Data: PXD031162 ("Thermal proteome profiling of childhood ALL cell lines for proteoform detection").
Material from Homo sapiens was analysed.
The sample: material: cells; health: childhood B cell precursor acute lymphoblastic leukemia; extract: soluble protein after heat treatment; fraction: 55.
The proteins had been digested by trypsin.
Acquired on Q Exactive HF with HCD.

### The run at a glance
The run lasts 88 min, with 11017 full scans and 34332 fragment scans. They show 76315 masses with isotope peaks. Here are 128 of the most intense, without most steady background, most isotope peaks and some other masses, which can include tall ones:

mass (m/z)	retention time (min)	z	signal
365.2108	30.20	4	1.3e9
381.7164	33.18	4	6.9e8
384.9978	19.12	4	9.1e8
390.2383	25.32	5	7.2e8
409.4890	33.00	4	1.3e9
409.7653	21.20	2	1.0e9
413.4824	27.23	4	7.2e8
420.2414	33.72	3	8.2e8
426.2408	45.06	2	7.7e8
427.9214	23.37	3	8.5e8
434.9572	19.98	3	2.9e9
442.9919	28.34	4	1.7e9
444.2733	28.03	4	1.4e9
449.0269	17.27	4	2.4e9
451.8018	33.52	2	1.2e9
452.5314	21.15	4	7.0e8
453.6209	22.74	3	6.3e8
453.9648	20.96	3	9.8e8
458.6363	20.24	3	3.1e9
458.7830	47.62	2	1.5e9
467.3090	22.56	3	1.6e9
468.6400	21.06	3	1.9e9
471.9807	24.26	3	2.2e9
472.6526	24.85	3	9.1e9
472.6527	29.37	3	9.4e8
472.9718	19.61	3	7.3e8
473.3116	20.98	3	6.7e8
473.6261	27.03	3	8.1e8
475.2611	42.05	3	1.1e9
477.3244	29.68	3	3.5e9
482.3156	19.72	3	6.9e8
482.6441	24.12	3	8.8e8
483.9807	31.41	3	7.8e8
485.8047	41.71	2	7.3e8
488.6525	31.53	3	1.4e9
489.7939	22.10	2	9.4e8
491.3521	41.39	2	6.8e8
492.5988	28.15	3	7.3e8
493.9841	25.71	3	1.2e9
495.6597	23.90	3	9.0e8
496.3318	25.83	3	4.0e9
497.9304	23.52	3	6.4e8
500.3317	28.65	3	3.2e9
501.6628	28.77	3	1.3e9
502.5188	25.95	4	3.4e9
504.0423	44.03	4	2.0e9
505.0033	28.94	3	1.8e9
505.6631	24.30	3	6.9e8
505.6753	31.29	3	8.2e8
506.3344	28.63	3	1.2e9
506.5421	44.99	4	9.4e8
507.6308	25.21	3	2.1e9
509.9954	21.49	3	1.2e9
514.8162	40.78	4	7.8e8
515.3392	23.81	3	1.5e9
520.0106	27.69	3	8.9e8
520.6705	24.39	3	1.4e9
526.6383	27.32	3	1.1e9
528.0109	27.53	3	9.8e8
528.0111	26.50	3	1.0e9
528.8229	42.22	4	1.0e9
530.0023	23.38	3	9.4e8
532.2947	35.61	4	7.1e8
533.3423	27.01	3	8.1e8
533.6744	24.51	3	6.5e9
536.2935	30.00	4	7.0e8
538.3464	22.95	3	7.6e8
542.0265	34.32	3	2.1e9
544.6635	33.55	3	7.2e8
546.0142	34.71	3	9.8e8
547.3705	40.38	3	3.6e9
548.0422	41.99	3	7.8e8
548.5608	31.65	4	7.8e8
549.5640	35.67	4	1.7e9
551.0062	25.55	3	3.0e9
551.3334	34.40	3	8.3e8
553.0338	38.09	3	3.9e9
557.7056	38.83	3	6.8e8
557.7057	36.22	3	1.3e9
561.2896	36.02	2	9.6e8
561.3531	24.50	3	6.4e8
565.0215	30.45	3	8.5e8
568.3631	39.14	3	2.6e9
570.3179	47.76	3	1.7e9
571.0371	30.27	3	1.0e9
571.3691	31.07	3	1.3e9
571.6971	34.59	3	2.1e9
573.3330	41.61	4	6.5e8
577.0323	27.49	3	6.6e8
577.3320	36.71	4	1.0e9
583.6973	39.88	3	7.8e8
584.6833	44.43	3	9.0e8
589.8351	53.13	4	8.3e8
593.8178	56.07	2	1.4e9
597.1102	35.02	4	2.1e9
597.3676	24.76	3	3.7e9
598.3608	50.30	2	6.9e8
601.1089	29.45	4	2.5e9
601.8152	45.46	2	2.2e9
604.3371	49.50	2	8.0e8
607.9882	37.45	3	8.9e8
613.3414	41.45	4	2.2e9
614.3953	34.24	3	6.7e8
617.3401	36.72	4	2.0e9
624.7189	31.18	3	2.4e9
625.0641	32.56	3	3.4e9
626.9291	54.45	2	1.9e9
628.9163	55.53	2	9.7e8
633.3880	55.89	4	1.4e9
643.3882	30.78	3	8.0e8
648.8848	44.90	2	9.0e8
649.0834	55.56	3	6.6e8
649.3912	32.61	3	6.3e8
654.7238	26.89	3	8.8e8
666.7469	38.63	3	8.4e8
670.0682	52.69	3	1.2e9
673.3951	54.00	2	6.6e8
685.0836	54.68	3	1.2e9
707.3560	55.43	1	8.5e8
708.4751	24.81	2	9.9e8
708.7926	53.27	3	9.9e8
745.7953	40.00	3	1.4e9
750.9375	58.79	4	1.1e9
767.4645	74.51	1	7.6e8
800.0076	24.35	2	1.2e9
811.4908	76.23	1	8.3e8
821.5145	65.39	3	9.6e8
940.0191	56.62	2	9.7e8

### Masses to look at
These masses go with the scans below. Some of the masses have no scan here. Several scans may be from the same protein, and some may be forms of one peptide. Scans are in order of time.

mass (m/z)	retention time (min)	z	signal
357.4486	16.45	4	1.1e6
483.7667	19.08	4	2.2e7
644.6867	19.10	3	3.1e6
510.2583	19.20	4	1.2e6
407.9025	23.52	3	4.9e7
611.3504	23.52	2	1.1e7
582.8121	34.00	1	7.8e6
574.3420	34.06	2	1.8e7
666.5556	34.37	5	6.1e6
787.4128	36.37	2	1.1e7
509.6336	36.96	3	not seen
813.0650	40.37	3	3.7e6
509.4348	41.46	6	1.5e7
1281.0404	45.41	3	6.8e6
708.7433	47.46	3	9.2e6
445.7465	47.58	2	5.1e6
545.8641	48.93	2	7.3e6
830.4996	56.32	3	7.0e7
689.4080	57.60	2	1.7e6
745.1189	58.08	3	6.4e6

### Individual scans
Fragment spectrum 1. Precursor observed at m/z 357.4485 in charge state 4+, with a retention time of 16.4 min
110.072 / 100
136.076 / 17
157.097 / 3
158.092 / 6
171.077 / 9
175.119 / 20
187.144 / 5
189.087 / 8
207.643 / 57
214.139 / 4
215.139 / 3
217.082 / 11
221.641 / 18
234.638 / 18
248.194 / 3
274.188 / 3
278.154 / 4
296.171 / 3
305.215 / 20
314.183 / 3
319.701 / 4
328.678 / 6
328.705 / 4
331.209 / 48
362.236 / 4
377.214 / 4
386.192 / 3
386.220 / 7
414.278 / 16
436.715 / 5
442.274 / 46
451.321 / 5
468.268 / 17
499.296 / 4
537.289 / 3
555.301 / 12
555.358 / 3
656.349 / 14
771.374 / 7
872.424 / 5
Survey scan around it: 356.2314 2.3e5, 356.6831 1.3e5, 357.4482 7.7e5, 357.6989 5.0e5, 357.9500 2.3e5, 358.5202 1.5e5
Putative peptide: (tmtpro)-HLTDTSHGVR (99%)
Protein: Integrator complex subunit 4 (INTS4, Q96HW7)
Peak assignments: Imm-H 110.072, y3+ 331.209, b1+ 442.274, y1+ 175.119, tag ion 305.215, b1++ 221.641, y4++ 234.638, y4+ 468.268, a1+ 414.278, y6+ 656.349, y5+ 555.301, internal TD 217.082, internal TS-H2O 171.077, internal TS 189.087, b4++ 386.220, y7+ 771.374, y6++ 328.678, y1-NH3+ 158.092, y8+ 872.424, y8++ 436.715, internal LT-CO 187.144, b3++ 328.705, b4-H2O++ 377.214, b3-H2O++ 319.701, y5++ 278.154, y2+ 274.188, y5-H2O+ 537.289, y3-NH3+ 314.183, b2+ 555.358, y7++ 386.192, internal GV 157.097, internal LT 215.139

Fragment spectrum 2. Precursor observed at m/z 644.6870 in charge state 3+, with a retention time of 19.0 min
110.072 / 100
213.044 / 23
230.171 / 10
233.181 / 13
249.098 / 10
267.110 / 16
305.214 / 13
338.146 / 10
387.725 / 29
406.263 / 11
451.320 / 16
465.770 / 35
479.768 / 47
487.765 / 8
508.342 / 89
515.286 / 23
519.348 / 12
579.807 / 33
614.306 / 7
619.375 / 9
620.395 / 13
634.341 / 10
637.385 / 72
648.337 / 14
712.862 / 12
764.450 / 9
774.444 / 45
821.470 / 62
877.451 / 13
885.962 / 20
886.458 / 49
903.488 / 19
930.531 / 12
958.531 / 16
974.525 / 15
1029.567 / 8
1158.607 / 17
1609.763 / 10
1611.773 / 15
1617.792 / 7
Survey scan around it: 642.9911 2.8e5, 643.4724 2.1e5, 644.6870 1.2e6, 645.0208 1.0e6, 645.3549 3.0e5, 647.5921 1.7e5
Putative peptide: (tmtpro)-TLTSGGHAEHEGK(tmtpro) (99%)
Protein: Cysteine-rich protein 1 (CRIP1, P50238)
Peak assignments: Imm-H 110.072, y2+ 508.342, y3+ 637.385, b6+ 821.470, y5-NH3+ 886.458, b7++ 479.768, y4+ 774.444, b9++ 579.807, y4++ 387.725, b8++ 515.286, y5+ 903.488, b9+ 1158.607, y1+ 451.320, b7+ 958.531, internal EH 267.110, y6+ 974.525, b10++ 648.337, tag ion 305.214, b3+ 620.395, b2+ 519.348, b11++ 712.862, a7+ 930.531, b1+ 406.263, internal EH-H2O 249.098, internal HAE 338.146, y3-H2O+ 619.375, b5+ 764.450, b8+ 1029.567, y6++ 487.765

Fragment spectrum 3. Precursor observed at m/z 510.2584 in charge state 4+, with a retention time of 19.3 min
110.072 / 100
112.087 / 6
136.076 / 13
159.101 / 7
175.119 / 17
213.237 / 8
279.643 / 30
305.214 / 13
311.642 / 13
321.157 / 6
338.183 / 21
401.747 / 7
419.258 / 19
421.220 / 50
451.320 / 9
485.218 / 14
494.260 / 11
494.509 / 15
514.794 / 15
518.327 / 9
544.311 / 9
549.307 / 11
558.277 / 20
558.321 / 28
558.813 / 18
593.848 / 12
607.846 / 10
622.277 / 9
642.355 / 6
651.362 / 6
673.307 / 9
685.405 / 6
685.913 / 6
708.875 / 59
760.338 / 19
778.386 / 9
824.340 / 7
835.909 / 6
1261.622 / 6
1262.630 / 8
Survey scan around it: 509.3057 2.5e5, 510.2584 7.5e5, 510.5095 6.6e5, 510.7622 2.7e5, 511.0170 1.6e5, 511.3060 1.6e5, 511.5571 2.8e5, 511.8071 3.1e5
Putative peptide: (tmtpro)-NVQRPESVSDHM(ox)YR (99%)
Protein: 5'-deoxynucleotidase HDDC2 (HDDC2, Q7Z4H3)
Peak assignments: Imm-H 110.072, b10++ 708.875, y3-CH4SO+ 421.220, y4-CH4SO++ 279.643, y2+ 338.183, y4-CH4SO+ 558.277, b1+ 419.258, y6-CH4SO+ 760.338, y1+ 175.119, precursor-CH4SO++++ isotope 494.509, b6++ 514.794, y3+ 485.218, tag ion 305.214, y4++ 311.642, Imm-Y 136.076, precursor-CH4SO++++ 494.260, b7-H2O++ 549.307, b8++ 607.846, b2+ 518.327, y4+ 622.277, y5-CH4SO+ 673.307, y6+ 824.340, b4++ 401.747, y2-NH3+ 321.157, b9++ 651.362, Imm-R-NH3 112.087, b9-H2O++ 642.355

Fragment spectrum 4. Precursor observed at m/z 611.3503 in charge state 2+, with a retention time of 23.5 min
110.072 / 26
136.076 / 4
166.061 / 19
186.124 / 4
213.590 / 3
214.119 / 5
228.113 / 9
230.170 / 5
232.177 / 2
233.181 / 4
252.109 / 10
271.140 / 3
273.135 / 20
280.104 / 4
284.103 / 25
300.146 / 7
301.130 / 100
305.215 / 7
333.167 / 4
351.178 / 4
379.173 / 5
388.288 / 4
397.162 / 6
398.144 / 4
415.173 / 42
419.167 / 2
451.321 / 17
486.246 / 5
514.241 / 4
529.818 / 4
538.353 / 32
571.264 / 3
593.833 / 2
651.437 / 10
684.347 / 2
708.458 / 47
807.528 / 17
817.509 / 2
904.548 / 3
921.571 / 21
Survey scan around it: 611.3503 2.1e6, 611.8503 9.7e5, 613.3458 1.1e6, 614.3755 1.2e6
Putative peptide: YHNVGLSK(tmtpro) (99%)
Protein: Heterogeneous nuclear ribonucleoprotein D0 (HNRNPD, Q14103)
Peak assignments: b2+ 301.130, y4+ 708.458, b3+ 415.173, y2+ 538.353, Imm-H 110.072, y6+ 921.571, a2+ 273.135, y1+ 451.321, y5+ 807.528, y3+ 651.437, internal HN 252.109, tag ion 305.215, b3-H2O+ 397.162, internal NV 214.119, a4+ 486.246, b4+ 514.241, b3-NH3+ 398.144, y7++ 529.818, internal NV-CO 186.124, internal HNV 351.178, Imm-Y 136.076, b5+ 571.264, internal NVG 271.140, y6-NH3+ 904.548, b6+ 684.347

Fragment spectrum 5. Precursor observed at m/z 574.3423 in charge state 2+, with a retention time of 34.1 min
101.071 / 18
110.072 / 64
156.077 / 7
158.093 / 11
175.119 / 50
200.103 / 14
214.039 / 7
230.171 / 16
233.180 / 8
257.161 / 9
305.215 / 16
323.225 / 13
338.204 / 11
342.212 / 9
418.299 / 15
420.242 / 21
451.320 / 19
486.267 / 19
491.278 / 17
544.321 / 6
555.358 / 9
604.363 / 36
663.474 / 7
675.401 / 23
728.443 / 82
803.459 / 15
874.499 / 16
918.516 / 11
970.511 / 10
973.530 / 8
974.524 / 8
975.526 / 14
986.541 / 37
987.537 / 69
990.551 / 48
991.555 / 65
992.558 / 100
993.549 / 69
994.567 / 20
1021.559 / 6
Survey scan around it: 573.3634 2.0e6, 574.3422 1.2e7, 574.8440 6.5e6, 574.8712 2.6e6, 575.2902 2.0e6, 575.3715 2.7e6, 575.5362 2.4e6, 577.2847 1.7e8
Putative peptide: (tmtpro)-DAIAQAVR (99%)
Protein: Transketolase (TKT, P29401)
Peak assignments: y7+ 728.443, y1+ 175.119, b3+ 604.363, b4+ 675.401, b1+ 420.242, Imm-Q 101.071, b2+ 491.278, tag ion 305.215, b6+ 874.499, b5+ 803.459, y1-NH3+ 158.093, y2-NH3+ 257.161, y5+ 544.321

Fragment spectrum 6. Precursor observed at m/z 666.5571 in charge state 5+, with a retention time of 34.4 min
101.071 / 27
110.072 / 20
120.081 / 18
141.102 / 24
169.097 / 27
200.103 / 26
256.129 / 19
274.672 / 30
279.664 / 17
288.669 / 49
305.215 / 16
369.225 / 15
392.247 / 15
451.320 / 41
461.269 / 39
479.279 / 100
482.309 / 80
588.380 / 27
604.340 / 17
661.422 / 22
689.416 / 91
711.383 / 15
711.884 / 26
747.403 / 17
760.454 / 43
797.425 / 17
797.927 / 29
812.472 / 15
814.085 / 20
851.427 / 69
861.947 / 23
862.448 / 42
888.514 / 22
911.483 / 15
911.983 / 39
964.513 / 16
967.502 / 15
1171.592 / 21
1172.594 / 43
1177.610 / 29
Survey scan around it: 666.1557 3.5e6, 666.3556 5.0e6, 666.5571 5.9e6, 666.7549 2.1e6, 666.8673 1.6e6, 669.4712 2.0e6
Putative peptide: (tmtpro)-SSPIAQPASSFQVETASQGHSISHHK(tmtpro) picked at isotope +2 (99%)
Protein: 5'-3' exoribonuclease 1 (XRN1, Q8IZH2)
Peak assignments: b2+ 479.279, b4+ 689.416, b5+ 760.454, y13++ isotope 862.448, y1+ 451.320, y14++ isotope 911.983, b2-H2O+ 461.269, y12++ isotope 797.927, y2+ 588.380, internal PA 169.097, Imm-Q 101.071, internal AQ 200.103, y10++ isotope 711.884, internal PA-CO 141.102, y13++ 861.947, a4+ 661.422, b6+ 888.514, y19++ 1171.592, Imm-H 110.072, internal PAS 256.129, Imm-F 120.081, y12++ 797.425, tag ion 305.215, b1+ 392.247, y10++ 711.383, y14++ 911.483, y4+ 812.472

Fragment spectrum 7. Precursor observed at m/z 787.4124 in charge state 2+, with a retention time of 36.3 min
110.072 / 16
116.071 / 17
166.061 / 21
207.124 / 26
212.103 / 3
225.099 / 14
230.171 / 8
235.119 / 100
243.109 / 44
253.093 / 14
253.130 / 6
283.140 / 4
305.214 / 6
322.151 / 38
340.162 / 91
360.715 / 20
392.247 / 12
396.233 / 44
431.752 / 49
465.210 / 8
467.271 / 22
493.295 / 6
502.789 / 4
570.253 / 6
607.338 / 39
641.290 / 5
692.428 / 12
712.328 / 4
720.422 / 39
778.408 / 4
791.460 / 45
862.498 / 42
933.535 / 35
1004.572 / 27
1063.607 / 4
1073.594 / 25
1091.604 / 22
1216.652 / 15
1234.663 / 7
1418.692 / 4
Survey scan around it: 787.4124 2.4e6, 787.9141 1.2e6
Putative peptide: (tmtpro)-STNIAAAASE(me)PHS (90%)
Protein: 5'-deoxynucleotidase HDDC2 (HDDC2, Q7Z4H3)
Peak assignments: internal PH 235.119, y3+ 340.162, b5+ 791.460, y2+ 243.109, b6+ 862.498, b3+ 607.338, b4+ 720.422, y3-H2O+ 322.151, b7+ 933.535, b8+ 1004.572, internal PH-CO 207.124, b9-H2O+ 1073.594, b9+ 1091.604, Imm-H 110.072, b10-H2O+ 1216.652, y2-H2O+ 225.099, b1+ 392.247, a4+ 692.428, y4-H2O+ 465.210, b10+ 1234.663, y5+ 570.253, b2+ 493.295, tag ion 305.214, y6+ 641.290, precursor-H2O++ 778.408, a9+ 1063.607, y7+ 712.328

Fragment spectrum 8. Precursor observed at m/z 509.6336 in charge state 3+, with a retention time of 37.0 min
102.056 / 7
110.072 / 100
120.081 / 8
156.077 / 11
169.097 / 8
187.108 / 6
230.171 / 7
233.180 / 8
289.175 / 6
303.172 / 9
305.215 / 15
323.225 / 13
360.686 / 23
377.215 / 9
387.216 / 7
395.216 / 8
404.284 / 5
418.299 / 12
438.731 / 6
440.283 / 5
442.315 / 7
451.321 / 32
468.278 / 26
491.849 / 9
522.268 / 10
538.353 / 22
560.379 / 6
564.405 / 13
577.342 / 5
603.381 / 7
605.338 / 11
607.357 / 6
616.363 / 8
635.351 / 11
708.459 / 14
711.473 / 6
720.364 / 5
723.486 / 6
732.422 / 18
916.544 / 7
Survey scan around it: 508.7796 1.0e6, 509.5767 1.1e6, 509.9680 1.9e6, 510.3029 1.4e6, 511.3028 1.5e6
Compared with scan 4, the neutral mass is about 305.19 Da heavier. The peaks in common include scan 4's y1+, y2+ and y4+. Shifted by that mass: scan 4's b3+ to 720.364.
Putative peptide: (tmtpro)-YHN(deam)VGLSK(tmtpro) (99%)
Protein: Heterogeneous nuclear ribonucleoprotein D0 (HNRNPD, Q14103)
Peak assignments: Imm-H 110.072, y1+ 451.321, b1+ 468.278, b3++ 360.686, y2+ 538.353, tag ion 305.215, y4+ 708.459, b2+ 605.338, b2++ 303.172, b5++ 438.731, a1+ 440.283, b3+ 720.364, a2+ 577.342

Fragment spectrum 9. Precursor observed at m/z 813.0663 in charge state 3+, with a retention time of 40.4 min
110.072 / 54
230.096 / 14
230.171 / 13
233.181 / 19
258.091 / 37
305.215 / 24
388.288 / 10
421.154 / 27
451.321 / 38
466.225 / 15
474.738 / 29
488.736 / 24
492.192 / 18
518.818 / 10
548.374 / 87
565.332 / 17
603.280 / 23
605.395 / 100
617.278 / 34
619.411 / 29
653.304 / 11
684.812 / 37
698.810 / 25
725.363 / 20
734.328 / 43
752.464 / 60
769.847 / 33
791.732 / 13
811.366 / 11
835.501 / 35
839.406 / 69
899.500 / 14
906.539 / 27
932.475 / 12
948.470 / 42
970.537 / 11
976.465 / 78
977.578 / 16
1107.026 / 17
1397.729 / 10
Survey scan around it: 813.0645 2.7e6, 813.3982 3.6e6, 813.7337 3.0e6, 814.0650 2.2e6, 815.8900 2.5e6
Putative peptide: (tmtpro)-PYC(cam)NHPC(cam)YAAM(ox)FGPK(tmtpro) (99%)
Protein: Cysteine-rich protein 1 (CRIP1, P50238)
Peak assignments: y3+ 605.395, y2+ 548.374, b5+ 976.465, b4+ 839.406, y4+ 752.464, Imm-H 110.072, b9++ 734.328, a5+ 948.470, y1+ 451.321, internal PC(cam) 258.091, y5-CH4SO+ 835.501, b7++ 617.278, b10++ 769.847, y6-CH4SO+ 906.539, internal PC(cam)Y 421.154, b8++ 698.810, tag ion 305.215, b5++ 488.736, b3+ 725.363, internal PC(cam)YA 492.192, b2+ 565.332, y7-CH4SO+ 977.578, y5+ 899.500, internal PC(cam)-CO 230.096, precursor-CH4SO+++ 791.732, y6+ 970.537, y10-CH4SO+ 1397.729

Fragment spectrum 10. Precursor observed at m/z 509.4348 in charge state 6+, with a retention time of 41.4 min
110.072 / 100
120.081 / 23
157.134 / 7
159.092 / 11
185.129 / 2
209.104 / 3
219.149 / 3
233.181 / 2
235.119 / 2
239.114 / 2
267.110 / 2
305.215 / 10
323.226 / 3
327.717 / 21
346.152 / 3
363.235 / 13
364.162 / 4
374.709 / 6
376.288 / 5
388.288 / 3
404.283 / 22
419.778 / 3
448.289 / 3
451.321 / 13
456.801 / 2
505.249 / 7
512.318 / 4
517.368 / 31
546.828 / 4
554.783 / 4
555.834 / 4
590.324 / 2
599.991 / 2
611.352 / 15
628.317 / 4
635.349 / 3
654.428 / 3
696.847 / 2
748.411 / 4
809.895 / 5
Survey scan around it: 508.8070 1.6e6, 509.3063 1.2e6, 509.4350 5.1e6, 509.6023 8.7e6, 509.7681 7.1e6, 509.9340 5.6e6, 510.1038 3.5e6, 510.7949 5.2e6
Putative peptide: (tmtpro)-VIHALGQSWHPEHFVC(cam)THC(cam)K(tmtpro) (99%)
Protein: Leupaxin (LPXN, O60711)
Peak assignments: Imm-H 110.072, b2+ 517.368, Imm-F 120.081, b1+ 404.283, b3++ 327.717, y2+ 611.352, y1+ 451.321, b4++ 363.235, Imm-W 159.092, tag ion 305.215, y5++ 505.249, internal AL-CO 157.134, y3++ 374.709, y10++ 809.895, a1+ 376.288, y6++ 554.783, b8++ 555.834, b8-H2O++ 546.828, y7++ 628.317, internal HPE 364.162, b7++ 512.318, y3+ 748.411, b6++ 448.289, b5++ 419.778, b3+ 654.428, internal HPE-H2O 346.152, internal HA 209.104, internal HP 235.119, internal AL 185.129, internal TH 239.114, y8++ 696.847, internal EH 267.110

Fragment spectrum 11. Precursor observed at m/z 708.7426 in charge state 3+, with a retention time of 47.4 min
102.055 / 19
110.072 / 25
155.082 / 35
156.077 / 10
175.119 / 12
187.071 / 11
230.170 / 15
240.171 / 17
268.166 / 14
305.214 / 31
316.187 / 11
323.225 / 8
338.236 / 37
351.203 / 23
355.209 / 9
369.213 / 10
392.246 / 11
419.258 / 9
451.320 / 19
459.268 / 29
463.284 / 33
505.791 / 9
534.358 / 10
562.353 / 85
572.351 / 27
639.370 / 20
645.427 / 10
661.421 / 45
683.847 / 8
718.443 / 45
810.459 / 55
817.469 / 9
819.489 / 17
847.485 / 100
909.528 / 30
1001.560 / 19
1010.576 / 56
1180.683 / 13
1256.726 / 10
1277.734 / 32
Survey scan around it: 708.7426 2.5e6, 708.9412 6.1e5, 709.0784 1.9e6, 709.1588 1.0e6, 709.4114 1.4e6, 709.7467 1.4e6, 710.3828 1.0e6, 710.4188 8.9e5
Putative peptide: (tmtpro)-SAVVGEPGITVTHLAVNR (99%)
Protein: Transketolase (TKT, P29401)
Peak assignments: b6+ 847.485, b3+ 562.353, y9+ 1010.576, y7+ 810.459, b4+ 661.421, b5+ 718.443, internal PG 155.082, b2+ 463.284, y12+ 1277.734, tag ion 305.214, y8+ 909.528, y4+ 459.268, y5+ 572.351, Imm-H 110.072, y12++ 639.370, Imm-E 102.055, b8+ 1001.560, a6+ 819.489, internal PGI 268.166, y11+ 1180.683, y1+ 175.119, internal GE 187.071, b1+ 392.246, a3+ 534.358, internal PGIT 369.213, y9++ 505.791, y6++ 355.209

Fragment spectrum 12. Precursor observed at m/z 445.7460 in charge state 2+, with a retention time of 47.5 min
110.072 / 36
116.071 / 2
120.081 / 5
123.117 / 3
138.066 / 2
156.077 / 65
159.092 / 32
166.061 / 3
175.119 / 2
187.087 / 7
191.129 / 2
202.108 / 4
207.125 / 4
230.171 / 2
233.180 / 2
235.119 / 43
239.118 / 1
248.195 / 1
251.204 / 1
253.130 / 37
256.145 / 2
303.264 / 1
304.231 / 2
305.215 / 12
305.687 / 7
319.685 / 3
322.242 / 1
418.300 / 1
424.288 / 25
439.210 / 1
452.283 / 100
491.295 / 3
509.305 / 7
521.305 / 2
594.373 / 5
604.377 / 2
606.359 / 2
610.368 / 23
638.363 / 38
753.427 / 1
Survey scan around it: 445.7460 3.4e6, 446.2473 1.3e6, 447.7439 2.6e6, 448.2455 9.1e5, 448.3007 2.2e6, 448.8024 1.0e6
Putative peptide: none found

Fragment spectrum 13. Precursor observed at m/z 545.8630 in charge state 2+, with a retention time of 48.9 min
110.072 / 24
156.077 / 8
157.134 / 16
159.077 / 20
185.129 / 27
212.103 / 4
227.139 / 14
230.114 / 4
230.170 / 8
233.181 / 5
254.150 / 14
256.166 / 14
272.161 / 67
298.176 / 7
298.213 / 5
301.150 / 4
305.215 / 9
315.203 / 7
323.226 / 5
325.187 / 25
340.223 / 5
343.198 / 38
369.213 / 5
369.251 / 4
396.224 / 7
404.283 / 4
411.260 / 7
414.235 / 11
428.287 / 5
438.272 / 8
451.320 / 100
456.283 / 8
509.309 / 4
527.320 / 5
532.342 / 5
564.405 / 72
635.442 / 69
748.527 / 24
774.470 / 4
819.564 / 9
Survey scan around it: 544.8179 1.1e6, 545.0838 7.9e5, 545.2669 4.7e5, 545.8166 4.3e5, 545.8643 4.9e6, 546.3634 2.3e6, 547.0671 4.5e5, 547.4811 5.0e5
Putative peptide: SALALAIK(tmtpro) (99%)
Protein: Proteasome subunit alpha type-4 (PSMA4, P25789)
Peak assignments: y1+ 451.320, y2+ 564.405, y3+ 635.442, b3+ 272.161, b4+ 343.198, internal AL 185.129, b4-H2O+ 325.187, y4+ 748.527, b2+ 159.077, internal AL-CO 157.134, b3-H2O+ 254.150, internal ALA 256.166, tag ion 305.215, y5+ 819.564, b5+ 456.283, b5-H2O+ 438.272, a4+ 315.203, internal LAL 298.213, a5+ 428.287, b6+ 527.320, b6-H2O+ 509.309, internal ALAL 369.251

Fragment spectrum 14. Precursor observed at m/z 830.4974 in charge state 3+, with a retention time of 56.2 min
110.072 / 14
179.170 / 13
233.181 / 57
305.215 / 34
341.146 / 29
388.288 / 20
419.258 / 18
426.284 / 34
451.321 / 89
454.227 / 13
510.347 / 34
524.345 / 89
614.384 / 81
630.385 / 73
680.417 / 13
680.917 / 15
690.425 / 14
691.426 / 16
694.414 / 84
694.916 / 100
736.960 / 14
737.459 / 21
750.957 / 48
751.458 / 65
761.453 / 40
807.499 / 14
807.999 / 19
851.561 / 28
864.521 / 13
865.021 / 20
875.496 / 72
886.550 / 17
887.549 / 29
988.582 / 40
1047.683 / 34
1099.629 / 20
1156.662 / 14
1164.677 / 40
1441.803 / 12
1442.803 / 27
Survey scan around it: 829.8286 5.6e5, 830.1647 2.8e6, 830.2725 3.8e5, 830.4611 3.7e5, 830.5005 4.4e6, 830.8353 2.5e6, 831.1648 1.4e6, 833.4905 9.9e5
Putative peptide: (tmtpro)-NK(tmtpro)PVPDQIINFYK(tmtpro) picked at isotope +1 (99%)
Protein: Dedicator of cytokinesis protein 2 (DOCK2, Q92608)
Peak assignments: b7++ isotope 694.916, y1+ 451.321, b4++ 524.345, b7++ 694.414, y2+ 614.384, b6++ 630.385, y4+ 875.496, b8++ isotope 751.458, b8++ 750.957, y5+ 988.582, y3+ 761.453, tag ion 305.215, b4+ 1047.683, b2++ 426.284, internal PDQ 341.146, b2+ 851.561, y9+ isotope 1442.803, b10++ isotope 865.021, b9++ isotope 807.999, b1+ 419.258, b9++ 807.499, internal PDQI 454.227, b10++ 864.521, y9+ 1441.803

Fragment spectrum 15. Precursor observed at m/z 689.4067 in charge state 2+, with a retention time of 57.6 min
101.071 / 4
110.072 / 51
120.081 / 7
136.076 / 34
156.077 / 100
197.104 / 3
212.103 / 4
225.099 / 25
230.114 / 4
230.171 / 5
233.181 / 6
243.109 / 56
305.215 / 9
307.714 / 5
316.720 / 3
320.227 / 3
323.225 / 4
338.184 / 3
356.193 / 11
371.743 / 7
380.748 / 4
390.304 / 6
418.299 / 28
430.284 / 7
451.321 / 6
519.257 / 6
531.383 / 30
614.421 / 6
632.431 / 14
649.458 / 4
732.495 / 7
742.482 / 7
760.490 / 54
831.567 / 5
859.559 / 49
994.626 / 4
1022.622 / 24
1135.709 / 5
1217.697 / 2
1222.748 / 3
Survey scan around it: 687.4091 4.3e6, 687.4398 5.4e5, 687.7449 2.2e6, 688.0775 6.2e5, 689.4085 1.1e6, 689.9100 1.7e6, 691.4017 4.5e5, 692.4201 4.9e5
Putative peptide: (tmtpro)-LITQVYLSH (99%)
Protein: Integrator complex subunit 4 (INTS4, Q96HW7)
Peak assignments: y1+ 156.077, y2+ 243.109, b4+ 760.490, Imm-H 110.072, b5+ 859.559, Imm-Y 136.076, b2+ 531.383, b1+ 418.299, y2-H2O+ 225.099, b6+ 1022.622, b3+ 632.431, y3+ 356.193, tag ion 305.215, a4+ 732.495, b4-H2O+ 742.482, b3-H2O+ 614.421, a1+ 390.304, y4+ 519.257, b7+ 1135.709, a5+ 831.567, Imm-Q 101.071, a6+ 994.626, internal TQ 230.114, internal TQ-H2O 212.103, b8+ 1222.748, y3-H2O+ 338.184

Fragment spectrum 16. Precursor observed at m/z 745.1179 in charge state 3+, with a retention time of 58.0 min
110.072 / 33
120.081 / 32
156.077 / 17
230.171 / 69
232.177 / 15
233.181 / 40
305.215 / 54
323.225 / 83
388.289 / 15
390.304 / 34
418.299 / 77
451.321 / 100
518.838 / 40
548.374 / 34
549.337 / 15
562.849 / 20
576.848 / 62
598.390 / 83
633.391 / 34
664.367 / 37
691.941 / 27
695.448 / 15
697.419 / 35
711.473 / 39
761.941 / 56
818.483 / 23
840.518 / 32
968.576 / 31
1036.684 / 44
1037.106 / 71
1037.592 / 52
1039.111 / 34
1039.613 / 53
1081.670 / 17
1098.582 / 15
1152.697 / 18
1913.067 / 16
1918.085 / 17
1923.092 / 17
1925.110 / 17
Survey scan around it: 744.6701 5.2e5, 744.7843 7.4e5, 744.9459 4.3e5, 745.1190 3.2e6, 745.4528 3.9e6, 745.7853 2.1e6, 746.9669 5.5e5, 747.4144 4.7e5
Putative peptide: none found

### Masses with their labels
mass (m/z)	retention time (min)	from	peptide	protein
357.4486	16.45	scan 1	(tmtpro)-HLTDTSHGVR	INTS4
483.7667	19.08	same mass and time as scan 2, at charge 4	(tmtpro)-TLTSGGHAEHEGK(tmtpro)	CRIP1
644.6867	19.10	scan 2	(tmtpro)-TLTSGGHAEHEGK(tmtpro)	CRIP1
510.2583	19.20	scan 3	(tmtpro)-NVQRPESVSDHM(ox)YR	HDDC2
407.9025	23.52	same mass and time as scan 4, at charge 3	YHNVGLSK(tmtpro)	HNRNPD
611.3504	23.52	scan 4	YHNVGLSK(tmtpro)	HNRNPD
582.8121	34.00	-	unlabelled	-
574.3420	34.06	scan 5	(tmtpro)-DAIAQAVR	TKT
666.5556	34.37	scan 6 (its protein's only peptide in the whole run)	(tmtpro)-SSPIAQPASSFQVETASQGHSISHHK(tmtpro) picked at isotope +2	XRN1 (rests on one peptide)
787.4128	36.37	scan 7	(tmtpro)-STNIAAAASE(me)PHS	HDDC2
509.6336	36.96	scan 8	(tmtpro)-YHN(deam)VGLSK(tmtpro)	HNRNPD
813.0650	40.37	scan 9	(tmtpro)-PYC(cam)NHPC(cam)YAAM(ox)FGPK(tmtpro)	CRIP1
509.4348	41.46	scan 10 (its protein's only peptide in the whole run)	(tmtpro)-VIHALGQSWHPEHFVC(cam)THC(cam)K(tmtpro)	LPXN (rests on one peptide)
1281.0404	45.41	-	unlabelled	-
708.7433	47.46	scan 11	(tmtpro)-SAVVGEPGITVTHLAVNR	TKT
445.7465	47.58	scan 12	unlabelled	-
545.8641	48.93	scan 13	SALALAIK(tmtpro)	PSMA4
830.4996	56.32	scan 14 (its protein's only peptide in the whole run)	(tmtpro)-NK(tmtpro)PVPDQIINFYK(tmtpro) picked at isotope +1	DOCK2 (rests on one peptide)
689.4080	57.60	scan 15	(tmtpro)-LITQVYLSH	INTS4
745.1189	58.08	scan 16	unlabelled	-

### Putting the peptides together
- Scans 1 and 15: 2 peptides of Integrator complex subunit 4 (INTS4, Q96HW7). These scans cover residues 158-167 and 892-900 of its 963 residues.
- Scans 2 and 9: 2 peptides of Cysteine-rich protein 1 (CRIP1, P50238). These scans cover residues 37-64 of its 77 residues.
- Scans 3 and 7: 2 peptides of 5'-deoxynucleotidase HDDC2 (HDDC2, Q7Z4H3). These scans cover residues 39-52 and 192-204 of its 204 residues.
- Scans 5 and 11: 2 peptides of Transketolase (TKT, P29401). These scans cover residues 574-591 and 610-617 of its 623 residues.